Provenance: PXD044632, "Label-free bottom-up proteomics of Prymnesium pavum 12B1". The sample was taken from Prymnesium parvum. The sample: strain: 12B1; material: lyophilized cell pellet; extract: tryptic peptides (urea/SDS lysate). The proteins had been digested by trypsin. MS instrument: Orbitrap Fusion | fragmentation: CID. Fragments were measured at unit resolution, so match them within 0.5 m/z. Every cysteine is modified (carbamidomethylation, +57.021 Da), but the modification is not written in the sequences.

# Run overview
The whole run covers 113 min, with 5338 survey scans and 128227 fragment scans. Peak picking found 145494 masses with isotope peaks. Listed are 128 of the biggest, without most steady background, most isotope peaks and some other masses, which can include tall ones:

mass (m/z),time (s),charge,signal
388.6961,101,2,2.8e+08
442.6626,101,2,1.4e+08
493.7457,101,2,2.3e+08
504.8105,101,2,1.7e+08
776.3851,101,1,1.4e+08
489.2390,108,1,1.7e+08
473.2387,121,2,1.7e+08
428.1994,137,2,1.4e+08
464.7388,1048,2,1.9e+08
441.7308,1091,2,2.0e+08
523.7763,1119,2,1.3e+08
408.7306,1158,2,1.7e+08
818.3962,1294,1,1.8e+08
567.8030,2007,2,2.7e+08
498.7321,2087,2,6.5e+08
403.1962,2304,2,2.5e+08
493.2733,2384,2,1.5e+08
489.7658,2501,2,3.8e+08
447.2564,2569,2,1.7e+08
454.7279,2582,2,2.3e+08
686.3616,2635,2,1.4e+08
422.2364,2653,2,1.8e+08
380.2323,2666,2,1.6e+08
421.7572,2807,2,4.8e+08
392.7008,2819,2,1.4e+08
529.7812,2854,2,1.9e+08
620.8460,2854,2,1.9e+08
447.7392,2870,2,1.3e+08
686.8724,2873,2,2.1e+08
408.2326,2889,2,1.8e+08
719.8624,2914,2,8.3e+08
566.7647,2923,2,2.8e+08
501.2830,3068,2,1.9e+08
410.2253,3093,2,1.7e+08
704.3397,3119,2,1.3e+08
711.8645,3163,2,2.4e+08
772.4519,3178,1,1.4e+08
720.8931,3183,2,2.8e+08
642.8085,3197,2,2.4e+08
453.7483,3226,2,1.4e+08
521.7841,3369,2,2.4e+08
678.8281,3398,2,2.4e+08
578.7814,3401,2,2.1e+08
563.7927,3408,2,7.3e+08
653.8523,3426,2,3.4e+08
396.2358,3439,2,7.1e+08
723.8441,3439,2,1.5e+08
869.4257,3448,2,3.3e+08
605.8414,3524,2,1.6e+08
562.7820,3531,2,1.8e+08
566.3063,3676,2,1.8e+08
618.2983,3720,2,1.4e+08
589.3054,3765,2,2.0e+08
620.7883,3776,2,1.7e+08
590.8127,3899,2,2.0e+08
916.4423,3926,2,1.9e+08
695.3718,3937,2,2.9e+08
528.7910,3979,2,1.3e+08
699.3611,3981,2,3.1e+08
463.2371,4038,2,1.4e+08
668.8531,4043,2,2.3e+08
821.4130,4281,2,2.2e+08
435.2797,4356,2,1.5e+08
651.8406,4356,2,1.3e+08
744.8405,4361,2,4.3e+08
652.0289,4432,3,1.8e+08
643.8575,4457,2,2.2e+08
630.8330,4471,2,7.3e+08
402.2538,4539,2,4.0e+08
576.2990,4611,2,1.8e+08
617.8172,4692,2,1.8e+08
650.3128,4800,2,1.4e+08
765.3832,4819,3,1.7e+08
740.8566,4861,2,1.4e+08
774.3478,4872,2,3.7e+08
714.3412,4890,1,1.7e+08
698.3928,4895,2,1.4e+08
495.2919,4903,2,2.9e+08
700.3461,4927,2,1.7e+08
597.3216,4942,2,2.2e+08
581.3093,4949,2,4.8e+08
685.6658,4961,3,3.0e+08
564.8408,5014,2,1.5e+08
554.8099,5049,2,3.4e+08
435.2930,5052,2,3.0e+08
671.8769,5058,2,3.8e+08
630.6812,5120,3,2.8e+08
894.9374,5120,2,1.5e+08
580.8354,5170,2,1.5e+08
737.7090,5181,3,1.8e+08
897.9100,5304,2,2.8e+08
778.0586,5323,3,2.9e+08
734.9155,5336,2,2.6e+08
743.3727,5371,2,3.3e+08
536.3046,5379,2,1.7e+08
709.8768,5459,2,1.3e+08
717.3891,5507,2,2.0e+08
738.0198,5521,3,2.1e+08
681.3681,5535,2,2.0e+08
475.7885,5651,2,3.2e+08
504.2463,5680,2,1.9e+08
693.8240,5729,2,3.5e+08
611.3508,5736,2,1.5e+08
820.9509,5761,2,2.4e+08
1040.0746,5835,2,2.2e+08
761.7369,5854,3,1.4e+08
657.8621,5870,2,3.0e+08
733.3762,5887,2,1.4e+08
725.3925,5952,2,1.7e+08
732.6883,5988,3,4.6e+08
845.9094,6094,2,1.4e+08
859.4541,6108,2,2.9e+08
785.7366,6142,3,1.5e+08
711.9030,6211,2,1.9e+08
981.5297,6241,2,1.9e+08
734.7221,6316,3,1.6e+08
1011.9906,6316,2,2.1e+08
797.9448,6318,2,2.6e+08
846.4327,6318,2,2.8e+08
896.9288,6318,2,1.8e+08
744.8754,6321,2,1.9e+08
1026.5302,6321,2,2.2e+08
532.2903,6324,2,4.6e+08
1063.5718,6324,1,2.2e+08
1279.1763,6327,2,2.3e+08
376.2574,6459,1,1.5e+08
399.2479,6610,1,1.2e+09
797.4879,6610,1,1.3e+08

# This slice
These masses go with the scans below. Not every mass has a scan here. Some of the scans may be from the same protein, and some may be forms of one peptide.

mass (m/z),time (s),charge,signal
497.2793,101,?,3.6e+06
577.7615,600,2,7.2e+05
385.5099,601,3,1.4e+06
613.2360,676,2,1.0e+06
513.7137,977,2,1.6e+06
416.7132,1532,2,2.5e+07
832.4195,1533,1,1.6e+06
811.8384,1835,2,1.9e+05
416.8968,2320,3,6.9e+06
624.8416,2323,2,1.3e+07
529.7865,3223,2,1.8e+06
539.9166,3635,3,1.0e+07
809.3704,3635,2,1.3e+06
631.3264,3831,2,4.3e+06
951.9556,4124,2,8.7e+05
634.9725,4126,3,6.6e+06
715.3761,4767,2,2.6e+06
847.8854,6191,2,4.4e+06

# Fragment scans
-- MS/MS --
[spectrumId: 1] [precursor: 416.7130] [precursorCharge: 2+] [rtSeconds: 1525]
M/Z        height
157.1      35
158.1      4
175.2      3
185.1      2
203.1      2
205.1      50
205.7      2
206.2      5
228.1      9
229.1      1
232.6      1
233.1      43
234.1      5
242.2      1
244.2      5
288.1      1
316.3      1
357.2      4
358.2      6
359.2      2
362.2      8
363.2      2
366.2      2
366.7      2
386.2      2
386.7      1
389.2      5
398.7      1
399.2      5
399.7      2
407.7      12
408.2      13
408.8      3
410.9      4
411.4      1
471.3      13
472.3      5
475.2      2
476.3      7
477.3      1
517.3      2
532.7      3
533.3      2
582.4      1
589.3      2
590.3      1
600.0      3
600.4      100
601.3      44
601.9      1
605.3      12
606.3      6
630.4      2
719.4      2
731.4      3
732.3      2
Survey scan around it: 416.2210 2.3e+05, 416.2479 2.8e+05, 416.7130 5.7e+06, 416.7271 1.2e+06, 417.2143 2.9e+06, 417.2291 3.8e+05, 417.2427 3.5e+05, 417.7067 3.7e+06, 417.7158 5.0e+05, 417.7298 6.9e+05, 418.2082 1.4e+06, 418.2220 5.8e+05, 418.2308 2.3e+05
Assignment: TMEINPK
Match confidence: very high, 99%
Close rivals: -
From: Histidine kinase/HSP90-like ATPase domain-containing protein (AB1Y20_015428, A0AB34JXQ6)
Ions assigned: 244.2 is y_2; 358.2 is y_3; 471.3 is y_4; 600.4 is y_5; 731.4 is y_6; 233.1 is b_2; 362.2 is b_3; 205.1 is a_2; 407.7 is parent-H2O++; 359.2 is y_3 M+1; 363.2 is b_3 M+1; 472.3 is y_4 M+1; 601.3 is y_5 M+1; 732.3 is y_6 M+1

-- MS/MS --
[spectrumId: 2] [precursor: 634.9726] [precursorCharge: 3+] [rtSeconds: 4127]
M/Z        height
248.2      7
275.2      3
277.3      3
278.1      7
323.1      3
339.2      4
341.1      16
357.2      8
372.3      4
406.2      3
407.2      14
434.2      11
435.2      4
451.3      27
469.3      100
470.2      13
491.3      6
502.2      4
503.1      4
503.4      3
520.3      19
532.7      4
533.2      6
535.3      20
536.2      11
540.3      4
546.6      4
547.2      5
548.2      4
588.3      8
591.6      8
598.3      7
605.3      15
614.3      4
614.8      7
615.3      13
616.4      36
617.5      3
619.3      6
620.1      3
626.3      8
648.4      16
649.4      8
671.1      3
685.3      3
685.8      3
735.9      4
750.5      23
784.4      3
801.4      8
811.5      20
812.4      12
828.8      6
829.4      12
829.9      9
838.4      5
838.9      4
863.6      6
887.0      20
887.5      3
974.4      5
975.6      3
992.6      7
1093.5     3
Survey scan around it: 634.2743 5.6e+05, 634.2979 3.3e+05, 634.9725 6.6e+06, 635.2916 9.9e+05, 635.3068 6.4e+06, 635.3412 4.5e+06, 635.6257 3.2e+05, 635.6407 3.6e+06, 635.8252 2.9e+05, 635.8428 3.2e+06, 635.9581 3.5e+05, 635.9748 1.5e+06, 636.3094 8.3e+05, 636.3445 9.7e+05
Assignment: MPESQKDIYYITGETK
Match confidence: high, 90%
Close rivals: -
From: Histidine kinase/HSP90-like ATPase domain-containing protein (AB1Y20_015428, A0AB34JXQ6)
Ions assigned: 248.2 is y_2; 434.2 is y_4; 535.3 is y_5; 648.4 is y_6; 811.5 is y_7; 974.4 is y_8; 591.6 is y_15+++; 829.4 is y_14-NH3++ or y_14-H2O++; 435.2 is y_4 M+1; 649.4 is y_6 M+1; 812.4 is y_7 M+1; 975.6 is y_8 M+1

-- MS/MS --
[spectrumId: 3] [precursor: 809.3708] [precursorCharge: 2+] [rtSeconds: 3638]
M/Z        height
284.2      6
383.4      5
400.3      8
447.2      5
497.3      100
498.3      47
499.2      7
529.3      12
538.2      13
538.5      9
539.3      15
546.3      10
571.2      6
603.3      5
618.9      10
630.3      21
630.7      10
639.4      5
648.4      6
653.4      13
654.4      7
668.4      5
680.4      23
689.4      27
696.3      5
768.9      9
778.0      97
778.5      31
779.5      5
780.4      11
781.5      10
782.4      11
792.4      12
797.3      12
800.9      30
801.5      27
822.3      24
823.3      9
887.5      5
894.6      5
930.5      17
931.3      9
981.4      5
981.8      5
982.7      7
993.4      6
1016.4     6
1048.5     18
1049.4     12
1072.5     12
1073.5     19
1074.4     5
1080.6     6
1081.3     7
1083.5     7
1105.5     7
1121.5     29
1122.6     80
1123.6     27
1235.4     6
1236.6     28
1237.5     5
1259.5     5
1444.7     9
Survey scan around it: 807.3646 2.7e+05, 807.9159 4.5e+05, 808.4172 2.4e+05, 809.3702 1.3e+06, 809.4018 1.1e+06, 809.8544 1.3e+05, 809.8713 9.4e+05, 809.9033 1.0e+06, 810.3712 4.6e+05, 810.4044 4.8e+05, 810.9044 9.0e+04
Assignment: SGDEM(ox)TSLKDYISR
Match confidence: high, 90%
Close rivals: -
From: Histidine kinase/HSP90-like ATPase domain-containing protein (AB1Y20_015428, A0AB34JXQ6)
Ions assigned: 538.2 is y_4; 653.4 is y_5; 894.6 is y_7; 981.4 is y_8; 1080.6 is b_10; 696.3 is a_7; 654.4 is y_5 M+1

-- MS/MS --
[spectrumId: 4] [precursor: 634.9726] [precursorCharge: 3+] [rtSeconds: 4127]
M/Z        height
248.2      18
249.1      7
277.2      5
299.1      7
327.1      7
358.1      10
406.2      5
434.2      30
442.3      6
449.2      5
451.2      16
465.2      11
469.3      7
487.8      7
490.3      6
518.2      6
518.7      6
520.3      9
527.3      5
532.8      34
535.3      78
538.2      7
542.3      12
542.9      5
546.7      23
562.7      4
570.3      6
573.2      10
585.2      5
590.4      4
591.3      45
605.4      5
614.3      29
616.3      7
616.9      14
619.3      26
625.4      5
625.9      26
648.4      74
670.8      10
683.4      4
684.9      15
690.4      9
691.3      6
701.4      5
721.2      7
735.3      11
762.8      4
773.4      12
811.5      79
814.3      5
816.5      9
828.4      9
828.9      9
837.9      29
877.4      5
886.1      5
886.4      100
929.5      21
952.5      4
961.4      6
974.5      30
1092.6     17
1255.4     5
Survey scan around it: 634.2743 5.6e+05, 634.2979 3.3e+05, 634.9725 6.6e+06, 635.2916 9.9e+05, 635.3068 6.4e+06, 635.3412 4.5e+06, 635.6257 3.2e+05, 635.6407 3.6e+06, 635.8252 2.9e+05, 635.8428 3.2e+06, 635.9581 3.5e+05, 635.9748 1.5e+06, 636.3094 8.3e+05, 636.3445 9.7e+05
Same precursor as scan 2 and at about the same time. Shared peaks include scan 2's y_2, y_4, y_5, y_6, y_7, y_8 and y_15+++.
Assignment: MPESQKDIYYITGETK
Match confidence: very high, 99%
Close rivals: -
From: Histidine kinase/HSP90-like ATPase domain-containing protein (AB1Y20_015428, A0AB34JXQ6)
Ions assigned: 248.2 is y_2; 434.2 is y_4; 535.3 is y_5; 648.4 is y_6; 811.5 is y_7; 974.5 is y_8; 487.8 is y_8++; 773.4 is y_13++; 837.9 is y_14++; 886.4 is y_15++; 591.3 is y_15+++; 358.1 is b_3; 573.2 is b_5; 701.4 is b_6; 816.5 is b_7; 929.5 is b_8; 465.2 is b_8++; 1092.6 is b_9; 546.7 is b_9++; 684.9 is b_11++; 735.3 is b_12++; 828.4 is b_14++; 518.2 is y_5-NH3; 877.4 is y_15-H2O++; 683.4 is b_6-H2O; 619.3 is b_10-H2O++

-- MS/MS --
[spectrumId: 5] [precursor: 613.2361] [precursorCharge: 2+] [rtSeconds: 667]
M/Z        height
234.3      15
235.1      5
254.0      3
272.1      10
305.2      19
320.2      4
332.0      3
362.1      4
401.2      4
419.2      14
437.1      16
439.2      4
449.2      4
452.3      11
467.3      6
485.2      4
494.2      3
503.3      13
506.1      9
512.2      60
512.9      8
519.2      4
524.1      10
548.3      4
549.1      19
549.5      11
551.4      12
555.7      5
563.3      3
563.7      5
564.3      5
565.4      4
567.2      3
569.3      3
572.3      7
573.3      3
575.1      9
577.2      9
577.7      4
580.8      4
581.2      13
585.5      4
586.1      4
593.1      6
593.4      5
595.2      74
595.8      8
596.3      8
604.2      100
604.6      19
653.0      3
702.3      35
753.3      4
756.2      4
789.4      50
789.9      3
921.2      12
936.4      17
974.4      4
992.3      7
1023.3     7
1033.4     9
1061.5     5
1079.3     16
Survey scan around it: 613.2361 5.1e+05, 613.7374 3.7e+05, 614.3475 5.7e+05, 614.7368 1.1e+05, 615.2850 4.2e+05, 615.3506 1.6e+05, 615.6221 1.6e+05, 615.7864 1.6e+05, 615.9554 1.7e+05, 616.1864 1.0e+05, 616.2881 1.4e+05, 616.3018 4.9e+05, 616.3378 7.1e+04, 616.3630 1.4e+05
Assignment: DSSM(ox)SSYM(ox)ASK
Match confidence: very high, 99%
Close rivals: -
From: Histidine kinase/HSP90-like ATPase domain-containing protein (AB1Y20_015428, A0AB34JXQ6)
Ions assigned: 234.3 is y_2; 305.2 is y_3; 452.3 is y_4; 702.3 is y_6; 789.4 is y_7; 936.4 is y_8; 1023.3 is y_9; 512.2 is y_9++; 555.7 is y_10++; 437.1 is b_4; 524.1 is b_5; 921.2 is b_8; 992.3 is b_9; 1079.3 is b_10; 503.3 is y_9-H2O++; 272.1 is b_3-H2O; 419.2 is b_4-H2O; 506.1 is b_5-H2O; 756.2 is b_7-H2O; 974.4 is b_9-H2O; 1061.5 is b_10-H2O; 604.2 is parent-H2O++

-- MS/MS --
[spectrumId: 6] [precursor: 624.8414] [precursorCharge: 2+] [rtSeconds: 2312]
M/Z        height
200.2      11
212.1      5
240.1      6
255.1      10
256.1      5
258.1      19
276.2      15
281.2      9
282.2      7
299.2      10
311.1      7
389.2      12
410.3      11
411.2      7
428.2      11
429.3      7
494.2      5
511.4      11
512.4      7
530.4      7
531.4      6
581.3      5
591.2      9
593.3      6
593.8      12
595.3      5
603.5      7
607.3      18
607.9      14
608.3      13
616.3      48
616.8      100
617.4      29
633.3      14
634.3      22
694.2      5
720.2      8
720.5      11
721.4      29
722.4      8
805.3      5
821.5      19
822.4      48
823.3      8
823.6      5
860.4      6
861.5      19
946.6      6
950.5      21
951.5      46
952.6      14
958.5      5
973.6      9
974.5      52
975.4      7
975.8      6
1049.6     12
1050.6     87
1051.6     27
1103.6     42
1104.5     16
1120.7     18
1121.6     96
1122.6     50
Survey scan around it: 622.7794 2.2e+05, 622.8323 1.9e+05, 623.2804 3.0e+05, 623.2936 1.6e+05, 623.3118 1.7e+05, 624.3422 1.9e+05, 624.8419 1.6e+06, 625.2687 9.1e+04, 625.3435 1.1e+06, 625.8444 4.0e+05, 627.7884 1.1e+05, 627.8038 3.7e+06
Assignment: KAVETSPFIEK
Match confidence: very high, 99%
Close rivals: -
From: Histidine kinase/HSP90-like ATPase domain-containing protein (AB1Y20_015428, A0AB34JXQ6)
Ions assigned: 276.2 is y_2; 389.2 is y_3; 633.3 is y_5; 720.5 is y_6; 821.5 is y_7; 950.5 is y_8; 1049.6 is y_9; 1120.7 is y_10; 200.2 is b_2; 299.2 is b_3; 428.2 is b_4; 860.4 is b_8; 973.6 is b_9; 258.1 is y_2-H2O; 1103.6 is y_10-NH3; 281.2 is b_3-H2O; 410.3 is b_4-H2O; 511.4 is b_5-H2O; 616.8 is parent-NH3++; 1104.5 is y_10-NH3 M+1

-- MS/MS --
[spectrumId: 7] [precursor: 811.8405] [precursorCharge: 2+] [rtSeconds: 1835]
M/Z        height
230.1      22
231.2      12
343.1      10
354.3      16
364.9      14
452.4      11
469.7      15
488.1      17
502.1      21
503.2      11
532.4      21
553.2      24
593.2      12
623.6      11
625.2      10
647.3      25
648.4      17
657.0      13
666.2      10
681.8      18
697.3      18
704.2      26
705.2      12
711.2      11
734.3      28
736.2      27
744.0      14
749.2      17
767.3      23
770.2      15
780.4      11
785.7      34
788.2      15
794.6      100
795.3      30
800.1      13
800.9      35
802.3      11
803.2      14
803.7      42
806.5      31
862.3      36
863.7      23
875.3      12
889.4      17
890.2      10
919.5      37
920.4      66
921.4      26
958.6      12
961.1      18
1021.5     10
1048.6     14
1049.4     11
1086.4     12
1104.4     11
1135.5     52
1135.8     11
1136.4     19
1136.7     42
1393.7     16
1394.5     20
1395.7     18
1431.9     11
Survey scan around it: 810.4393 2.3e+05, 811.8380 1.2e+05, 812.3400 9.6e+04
Assignment: TQEESEGGASDDELR
Match confidence: very high, 99%
Close rivals: -
From: Dynamin GTPase (AB1Y20_009631, A0AB34K2N6)
Ions assigned: 532.4 is y_4; 647.3 is y_5; 734.3 is y_6; 862.3 is y_8; 919.5 is y_9; 1135.5 is y_11; 1393.7 is y_13; 697.3 is y_13++; 230.1 is b_2; 488.1 is b_4; 704.2 is b_6; 889.4 is b_9; 803.7 is parent-NH3++; 705.2 is b_6 M+1; 890.2 is b_9 M+1

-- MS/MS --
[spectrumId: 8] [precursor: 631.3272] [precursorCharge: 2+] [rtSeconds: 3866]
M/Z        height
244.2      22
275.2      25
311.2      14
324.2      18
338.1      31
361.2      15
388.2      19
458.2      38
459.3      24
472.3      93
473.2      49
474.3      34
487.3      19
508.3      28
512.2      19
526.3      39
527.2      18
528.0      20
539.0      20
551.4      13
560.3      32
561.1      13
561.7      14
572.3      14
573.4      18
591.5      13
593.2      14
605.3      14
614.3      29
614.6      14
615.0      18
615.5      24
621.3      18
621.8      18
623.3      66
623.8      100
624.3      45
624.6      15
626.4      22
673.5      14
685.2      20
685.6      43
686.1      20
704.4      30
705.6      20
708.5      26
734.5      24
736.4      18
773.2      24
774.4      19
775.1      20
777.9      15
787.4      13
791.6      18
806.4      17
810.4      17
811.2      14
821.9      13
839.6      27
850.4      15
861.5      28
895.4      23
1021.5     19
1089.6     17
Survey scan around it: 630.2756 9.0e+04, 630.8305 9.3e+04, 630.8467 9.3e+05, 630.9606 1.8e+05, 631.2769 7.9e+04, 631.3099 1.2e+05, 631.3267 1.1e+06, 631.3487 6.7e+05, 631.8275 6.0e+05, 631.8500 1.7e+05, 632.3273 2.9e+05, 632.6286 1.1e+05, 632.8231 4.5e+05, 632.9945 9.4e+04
Assignment: DAGAAAALLFDAR
Match confidence: low, 60%
Close rivals: -
From: HEAT repeat-containing protein 1 (AB1Y20_008273, A0AB34IUZ9), if the peptide is right
Ions assigned: 361.2 is y_3; 508.3 is y_4; 621.3 is y_5; 734.5 is y_6; 244.2 is b_3; 736.4 is b_9-H2O

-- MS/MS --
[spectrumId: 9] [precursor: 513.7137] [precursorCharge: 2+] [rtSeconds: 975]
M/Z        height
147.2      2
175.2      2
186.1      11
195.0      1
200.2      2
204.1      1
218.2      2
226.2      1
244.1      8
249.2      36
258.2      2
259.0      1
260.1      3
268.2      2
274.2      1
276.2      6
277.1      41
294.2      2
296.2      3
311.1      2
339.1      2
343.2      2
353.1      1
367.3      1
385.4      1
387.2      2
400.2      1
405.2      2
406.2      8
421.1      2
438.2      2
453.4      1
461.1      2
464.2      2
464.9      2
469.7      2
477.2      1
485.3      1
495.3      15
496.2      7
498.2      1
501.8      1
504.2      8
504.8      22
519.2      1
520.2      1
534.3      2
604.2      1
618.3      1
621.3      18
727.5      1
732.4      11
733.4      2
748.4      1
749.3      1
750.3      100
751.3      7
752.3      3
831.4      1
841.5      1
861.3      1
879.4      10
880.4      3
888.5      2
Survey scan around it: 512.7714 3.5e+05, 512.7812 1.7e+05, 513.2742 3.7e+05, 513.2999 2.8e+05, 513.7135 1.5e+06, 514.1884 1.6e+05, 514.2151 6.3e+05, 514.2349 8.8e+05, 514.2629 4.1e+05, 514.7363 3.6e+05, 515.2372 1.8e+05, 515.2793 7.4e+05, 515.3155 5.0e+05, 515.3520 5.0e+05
Assignment: FEESEEEK
Match confidence: very high, 99%
Close rivals: -
From: Histidine kinase/HSP90-like ATPase domain-containing protein (AB1Y20_015428, A0AB34JXQ6)
Ions assigned: 147.2 is y_1; 276.2 is y_2; 405.2 is y_3; 534.3 is y_4; 621.3 is y_5; 750.3 is y_6; 879.4 is y_7; 277.1 is b_2; 406.2 is b_3; 751.3 is b_6; 258.2 is y_2-H2O; 732.4 is y_6-H2O; 260.1 is b_2-NH3; 249.2 is a_2; 504.8 is parent-H2O++; 733.4 is y_6-H2O M+1; 752.3 is b_6 M+1

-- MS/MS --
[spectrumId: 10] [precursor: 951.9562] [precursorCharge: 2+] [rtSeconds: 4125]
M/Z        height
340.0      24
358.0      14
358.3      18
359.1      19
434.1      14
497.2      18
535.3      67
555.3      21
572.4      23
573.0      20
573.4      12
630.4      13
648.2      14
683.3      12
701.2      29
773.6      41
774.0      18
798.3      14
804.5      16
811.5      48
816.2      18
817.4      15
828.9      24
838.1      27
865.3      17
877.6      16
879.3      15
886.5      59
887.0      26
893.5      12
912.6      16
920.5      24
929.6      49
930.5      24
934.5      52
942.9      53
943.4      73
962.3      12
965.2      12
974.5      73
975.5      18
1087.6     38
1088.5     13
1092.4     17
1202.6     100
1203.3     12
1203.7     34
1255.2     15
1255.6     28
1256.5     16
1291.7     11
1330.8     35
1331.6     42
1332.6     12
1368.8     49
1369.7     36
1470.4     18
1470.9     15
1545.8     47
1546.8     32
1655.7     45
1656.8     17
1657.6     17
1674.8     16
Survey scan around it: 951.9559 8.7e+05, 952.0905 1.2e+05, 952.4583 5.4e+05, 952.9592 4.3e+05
Same neutral mass as scan 2, in a different charge state and at about the same time. Recurring here: that scan's y_4, y_5, y_7 and y_8.
Assignment: MPESQKDIYYITGETK
Match confidence: very high, 99%
Close rivals: -
From: Histidine kinase/HSP90-like ATPase domain-containing protein (AB1Y20_015428, A0AB34JXQ6)
Ions assigned: 434.1 is y_4; 535.3 is y_5; 811.5 is y_7; 974.5 is y_8; 1087.6 is y_9; 1202.6 is y_10; 1330.8 is y_11; 1545.8 is y_13; 773.6 is y_13++; 1674.8 is y_14; 838.1 is y_14++; 886.5 is y_15++; 701.2 is b_6; 929.6 is b_8; 1092.4 is b_9; 1255.6 is b_10; 1368.8 is b_11; 1655.7 is b_14; 630.4 is y_6-H2O; 555.3 is b_5-H2O; 683.3 is b_6-H2O; 798.3 is b_7-H2O; 943.4 is parent-H2O++; 930.5 is b_8 M+1; 975.5 is y_8 M+1; 1088.5 is y_9 M+1; 1256.5 is b_10 M+1; 1369.7 is b_11 M+1; 1546.8 is y_13 M+1; 1656.8 is b_14 M+1

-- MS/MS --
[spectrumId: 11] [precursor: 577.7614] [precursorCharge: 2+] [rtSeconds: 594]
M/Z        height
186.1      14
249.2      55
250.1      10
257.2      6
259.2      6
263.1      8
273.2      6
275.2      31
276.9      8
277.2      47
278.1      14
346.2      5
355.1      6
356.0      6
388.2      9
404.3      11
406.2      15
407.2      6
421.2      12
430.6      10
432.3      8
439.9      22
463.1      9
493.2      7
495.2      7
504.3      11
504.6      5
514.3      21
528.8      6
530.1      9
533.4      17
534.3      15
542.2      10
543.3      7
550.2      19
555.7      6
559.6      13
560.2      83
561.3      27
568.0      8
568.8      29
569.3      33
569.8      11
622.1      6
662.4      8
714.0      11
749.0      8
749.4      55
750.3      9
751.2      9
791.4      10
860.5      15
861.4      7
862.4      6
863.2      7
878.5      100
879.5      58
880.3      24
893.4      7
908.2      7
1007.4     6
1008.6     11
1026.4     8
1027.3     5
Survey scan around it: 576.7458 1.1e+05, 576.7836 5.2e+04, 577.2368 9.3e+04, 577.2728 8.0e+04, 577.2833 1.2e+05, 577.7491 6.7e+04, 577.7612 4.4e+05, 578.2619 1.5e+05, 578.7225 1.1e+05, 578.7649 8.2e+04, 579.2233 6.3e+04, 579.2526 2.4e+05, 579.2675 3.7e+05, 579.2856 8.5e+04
Relative to scan 9, this peptide measures about 128.10 Da heavier. Recurring here: that scan's b_2, b_3 and b_6. Shifted by that mass: that scan's y_1 to 275.2 (y_2 here), y_2 to 404.3 (y_3 here), y_3 to 533.4 (y_4 here), y_4 to 662.4 (y_5 here), y_5 to 749.4 (y_6 here).
Assignment: FEESEEEKK
Match confidence: very high, 99%
Close rivals: -
From: Histidine kinase/HSP90-like ATPase domain-containing protein (AB1Y20_015428, A0AB34JXQ6)
Ions assigned: 275.2 is y_2; 404.3 is y_3; 533.4 is y_4; 662.4 is y_5; 749.4 is y_6; 878.5 is y_7; 439.9 is y_7++; 1007.4 is y_8; 504.3 is y_8++; 277.2 is b_2; 406.2 is b_3; 493.2 is b_4; 622.1 is b_5; 751.2 is b_6; 1008.6 is b_8; 257.2 is y_2-H2O; 860.5 is y_7-H2O; 259.2 is b_2-H2O; 388.2 is b_3-H2O; 249.2 is a_2; 568.8 is parent-H2O++; 407.2 is b_3 M+1; 750.3 is y_6 M+1; 879.5 is y_7 M+1

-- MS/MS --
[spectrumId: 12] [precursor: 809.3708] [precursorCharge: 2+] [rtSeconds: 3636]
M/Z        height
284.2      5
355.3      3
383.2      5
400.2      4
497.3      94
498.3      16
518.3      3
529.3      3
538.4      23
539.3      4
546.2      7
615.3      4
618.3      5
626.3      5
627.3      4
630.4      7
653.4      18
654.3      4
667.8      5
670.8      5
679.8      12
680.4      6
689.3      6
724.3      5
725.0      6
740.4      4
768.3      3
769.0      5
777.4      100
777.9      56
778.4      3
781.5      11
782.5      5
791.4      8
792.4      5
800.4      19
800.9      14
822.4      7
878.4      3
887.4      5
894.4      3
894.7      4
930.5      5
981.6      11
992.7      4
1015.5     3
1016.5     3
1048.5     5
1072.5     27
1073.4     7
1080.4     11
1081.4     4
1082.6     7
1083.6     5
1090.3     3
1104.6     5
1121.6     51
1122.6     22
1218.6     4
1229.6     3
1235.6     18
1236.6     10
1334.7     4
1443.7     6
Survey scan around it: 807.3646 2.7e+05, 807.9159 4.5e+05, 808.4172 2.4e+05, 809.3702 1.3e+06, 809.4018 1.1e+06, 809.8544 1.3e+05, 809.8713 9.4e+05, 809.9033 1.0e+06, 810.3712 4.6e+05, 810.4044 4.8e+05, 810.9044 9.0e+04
Same precursor as scan 3 and at about the same time. The peaks in common include that scan's b_10, y_4, y_5, y_7 and y_8.
Assignment: SGDEM(ox)TSLKDYISR
Match confidence: very high, 99%
Close rivals: -
From: Histidine kinase/HSP90-like ATPase domain-containing protein (AB1Y20_015428, A0AB34JXQ6)
Ions assigned: 538.4 is y_4; 653.4 is y_5; 781.5 is y_6; 894.7 is y_7; 981.6 is y_8; 1082.6 is y_9; 1229.6 is y_10; 679.8 is y_11++; 724.3 is b_7; 1080.4 is b_10; 1443.7 is b_13; 518.3 is b_5-H2O; 800.4 is parent-H2O++; 539.3 is y_4 M+1; 654.3 is y_5 M+1; 782.5 is y_6 M+1; 1081.4 is b_10 M+1; 1083.6 is y_9 M+1

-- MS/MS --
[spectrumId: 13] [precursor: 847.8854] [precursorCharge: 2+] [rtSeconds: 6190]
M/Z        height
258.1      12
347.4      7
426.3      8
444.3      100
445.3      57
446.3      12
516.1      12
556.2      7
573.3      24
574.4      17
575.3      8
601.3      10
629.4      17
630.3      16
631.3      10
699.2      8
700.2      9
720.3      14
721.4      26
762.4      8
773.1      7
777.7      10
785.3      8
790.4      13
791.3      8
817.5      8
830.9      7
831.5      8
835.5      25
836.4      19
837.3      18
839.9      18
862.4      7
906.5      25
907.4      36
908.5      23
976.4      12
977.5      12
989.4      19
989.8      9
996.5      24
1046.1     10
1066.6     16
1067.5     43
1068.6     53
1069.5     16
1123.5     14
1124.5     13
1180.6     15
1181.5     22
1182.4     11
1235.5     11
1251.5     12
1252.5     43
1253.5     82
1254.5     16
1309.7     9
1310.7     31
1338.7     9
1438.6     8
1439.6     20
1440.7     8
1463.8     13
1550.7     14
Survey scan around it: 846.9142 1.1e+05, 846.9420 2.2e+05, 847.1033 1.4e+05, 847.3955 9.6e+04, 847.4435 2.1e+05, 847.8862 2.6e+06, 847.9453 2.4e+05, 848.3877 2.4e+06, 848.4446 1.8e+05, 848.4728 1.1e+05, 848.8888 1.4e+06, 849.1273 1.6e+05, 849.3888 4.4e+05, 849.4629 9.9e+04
Assignment: AWEELCADFEPLSK
Match confidence: very high, 99%
Close rivals: -
From: Histidine kinase/HSP90-like ATPase domain-containing protein (AB1Y20_015428, A0AB34JXQ6)
Ions assigned: 347.4 is y_3; 444.3 is y_4; 573.3 is y_5; 720.3 is y_6; 835.5 is y_7; 906.5 is y_8; 1066.6 is y_9; 258.1 is b_2; 629.4 is b_5; 1251.5 is b_10; 426.3 is y_4-H2O; 817.5 is y_7-H2O; 601.3 is a_5

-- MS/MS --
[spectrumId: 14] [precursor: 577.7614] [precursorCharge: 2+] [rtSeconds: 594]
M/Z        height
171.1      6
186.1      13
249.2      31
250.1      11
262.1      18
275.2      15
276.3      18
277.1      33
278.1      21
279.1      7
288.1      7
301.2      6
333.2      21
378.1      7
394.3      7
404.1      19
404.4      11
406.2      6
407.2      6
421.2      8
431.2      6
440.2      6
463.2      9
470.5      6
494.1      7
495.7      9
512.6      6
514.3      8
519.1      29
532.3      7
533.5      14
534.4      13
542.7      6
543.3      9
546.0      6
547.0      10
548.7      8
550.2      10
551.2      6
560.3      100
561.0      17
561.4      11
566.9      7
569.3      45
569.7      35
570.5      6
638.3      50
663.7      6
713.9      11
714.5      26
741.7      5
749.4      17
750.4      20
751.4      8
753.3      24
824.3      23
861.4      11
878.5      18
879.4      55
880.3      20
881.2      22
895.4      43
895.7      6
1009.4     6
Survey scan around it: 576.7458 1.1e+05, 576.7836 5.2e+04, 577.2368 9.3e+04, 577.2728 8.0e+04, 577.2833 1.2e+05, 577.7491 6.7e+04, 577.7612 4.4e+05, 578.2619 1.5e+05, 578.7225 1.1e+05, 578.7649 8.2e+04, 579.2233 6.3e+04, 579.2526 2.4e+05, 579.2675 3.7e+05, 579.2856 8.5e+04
The same precursor as scan 11 and at about the same time. The peaks in common include scan 11's b_2, b_3, y_2, y_3, y_4, y_6 and y_7.
Assignment: FEESEEEKK
Match confidence: very high, 98%
Close rivals: -
From: Histidine kinase/HSP90-like ATPase domain-containing protein (AB1Y20_015428, A0AB34JXQ6)
Ions assigned: 275.2 is y_2; 404.4 is y_3; 533.5 is y_4; 749.4 is y_6; 878.5 is y_7; 277.1 is b_2; 406.2 is b_3; 880.3 is b_7; 861.4 is y_7-NH3; 249.2 is a_2; 378.1 is a_3; 569.7 is parent-NH3++

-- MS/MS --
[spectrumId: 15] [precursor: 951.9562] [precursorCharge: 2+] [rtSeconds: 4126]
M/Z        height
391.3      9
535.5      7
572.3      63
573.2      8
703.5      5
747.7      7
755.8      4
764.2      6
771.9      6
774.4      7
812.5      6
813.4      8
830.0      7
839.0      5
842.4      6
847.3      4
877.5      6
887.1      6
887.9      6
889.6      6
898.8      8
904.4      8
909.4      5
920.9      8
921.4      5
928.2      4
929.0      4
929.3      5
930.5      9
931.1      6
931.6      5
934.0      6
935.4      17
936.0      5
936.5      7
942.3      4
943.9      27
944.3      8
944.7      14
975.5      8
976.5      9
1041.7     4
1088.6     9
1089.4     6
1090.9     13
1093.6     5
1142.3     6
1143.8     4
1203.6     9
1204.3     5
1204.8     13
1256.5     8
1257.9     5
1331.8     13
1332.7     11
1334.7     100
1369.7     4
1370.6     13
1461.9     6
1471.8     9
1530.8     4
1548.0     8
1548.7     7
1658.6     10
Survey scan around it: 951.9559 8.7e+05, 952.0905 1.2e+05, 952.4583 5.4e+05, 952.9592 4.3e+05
Assignment: MPESQKDIYYITGETK
Match confidence: high, 90%
Close rivals: -
From: Histidine kinase/HSP90-like ATPase domain-containing protein (AB1Y20_015428, A0AB34JXQ6)
Ions assigned: 929.3 is b_8; 943.9 is parent-NH3++

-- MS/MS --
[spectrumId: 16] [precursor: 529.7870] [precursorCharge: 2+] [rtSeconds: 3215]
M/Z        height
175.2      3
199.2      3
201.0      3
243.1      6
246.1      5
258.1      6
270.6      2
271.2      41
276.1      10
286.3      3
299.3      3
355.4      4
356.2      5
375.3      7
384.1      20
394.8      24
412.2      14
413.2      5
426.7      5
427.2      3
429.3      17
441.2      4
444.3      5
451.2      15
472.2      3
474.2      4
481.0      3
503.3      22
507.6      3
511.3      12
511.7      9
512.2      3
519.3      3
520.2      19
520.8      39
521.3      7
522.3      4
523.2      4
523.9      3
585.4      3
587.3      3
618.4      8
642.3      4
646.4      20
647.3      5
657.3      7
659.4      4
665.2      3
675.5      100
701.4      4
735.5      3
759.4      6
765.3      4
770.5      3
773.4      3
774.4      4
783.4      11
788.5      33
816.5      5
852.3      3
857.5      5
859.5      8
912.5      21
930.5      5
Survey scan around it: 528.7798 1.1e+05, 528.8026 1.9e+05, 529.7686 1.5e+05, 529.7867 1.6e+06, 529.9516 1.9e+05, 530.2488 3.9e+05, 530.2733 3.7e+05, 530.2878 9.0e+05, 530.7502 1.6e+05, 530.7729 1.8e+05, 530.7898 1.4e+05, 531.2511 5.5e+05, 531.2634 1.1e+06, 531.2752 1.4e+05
Assignment: (fo)-EILGDKVEK
Match confidence: high, 90%
Close rivals: -
From: Histidine kinase/HSP90-like ATPase domain-containing protein (AB1Y20_015428, A0AB34JXQ6)
Ions assigned: 276.1 is y_2; 375.3 is y_3; 503.3 is y_4; 618.4 is y_5; 675.5 is y_6; 788.5 is y_7; 394.8 is y_7++; 451.2 is y_8++; 271.2 is b_2; 384.1 is b_3; 441.2 is b_4; 783.4 is b_7; 912.5 is b_8; 657.3 is y_6-H2O; 770.5 is y_7-H2O; 243.1 is a_2; 356.2 is a_3; 520.8 is parent-H2O++

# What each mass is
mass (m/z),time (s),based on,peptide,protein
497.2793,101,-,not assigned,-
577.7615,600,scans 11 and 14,FEESEEEKK,Histidine kinase/HSP90-like ATPase domain-containing protein (A0AB34JXQ6)
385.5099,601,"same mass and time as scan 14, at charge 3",FEESEEEKK,Histidine kinase/HSP90-like ATPase domain-containing protein (A0AB34JXQ6)
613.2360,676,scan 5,DSSM(ox)SSYM(ox)ASK,Histidine kinase/HSP90-like ATPase domain-containing protein (A0AB34JXQ6)
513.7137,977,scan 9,FEESEEEK,Histidine kinase/HSP90-like ATPase domain-containing protein (A0AB34JXQ6)
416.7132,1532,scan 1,TMEINPK,Histidine kinase/HSP90-like ATPase domain-containing protein (A0AB34JXQ6)
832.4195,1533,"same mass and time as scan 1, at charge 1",TMEINPK,Histidine kinase/HSP90-like ATPase domain-containing protein (A0AB34JXQ6)
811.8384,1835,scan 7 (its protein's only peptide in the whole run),TQEESEGGASDDELR,Dynamin GTPase (A0AB34K2N6) (rests on one peptide)
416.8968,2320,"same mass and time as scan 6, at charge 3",KAVETSPFIEK,Histidine kinase/HSP90-like ATPase domain-containing protein (A0AB34JXQ6)
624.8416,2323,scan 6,KAVETSPFIEK,Histidine kinase/HSP90-like ATPase domain-containing protein (A0AB34JXQ6)
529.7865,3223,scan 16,(fo)-EILGDKVEK,Histidine kinase/HSP90-like ATPase domain-containing protein (A0AB34JXQ6)
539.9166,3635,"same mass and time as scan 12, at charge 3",SGDEM(ox)TSLKDYISR,Histidine kinase/HSP90-like ATPase domain-containing protein (A0AB34JXQ6)
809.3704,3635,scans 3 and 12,SGDEM(ox)TSLKDYISR,Histidine kinase/HSP90-like ATPase domain-containing protein (A0AB34JXQ6)
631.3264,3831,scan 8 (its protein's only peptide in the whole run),DAGAAAALLFDAR (uncertain),"HEAT repeat-containing protein 1 (A0AB34IUZ9), if the peptide is right (rests on one peptide)"
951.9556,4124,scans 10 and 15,MPESQKDIYYITGETK,Histidine kinase/HSP90-like ATPase domain-containing protein (A0AB34JXQ6)
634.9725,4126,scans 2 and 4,MPESQKDIYYITGETK,Histidine kinase/HSP90-like ATPase domain-containing protein (A0AB34JXQ6)
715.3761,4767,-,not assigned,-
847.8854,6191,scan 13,AWEELCADFEPLSK,Histidine kinase/HSP90-like ATPase domain-containing protein (A0AB34JXQ6)

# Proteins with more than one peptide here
- Scans 1, 2, 3, 4, 5, 6, 9, 10, 11, 12, 13, 14, 15 and 16: 9 peptides of Histidine kinase/HSP90-like ATPase domain-containing protein (AB1Y20_015428, A0AB34JXQ6). These scans cover residues 474-514, 555-577, 581-589, 625-635 and 637-643 of its 731 residues.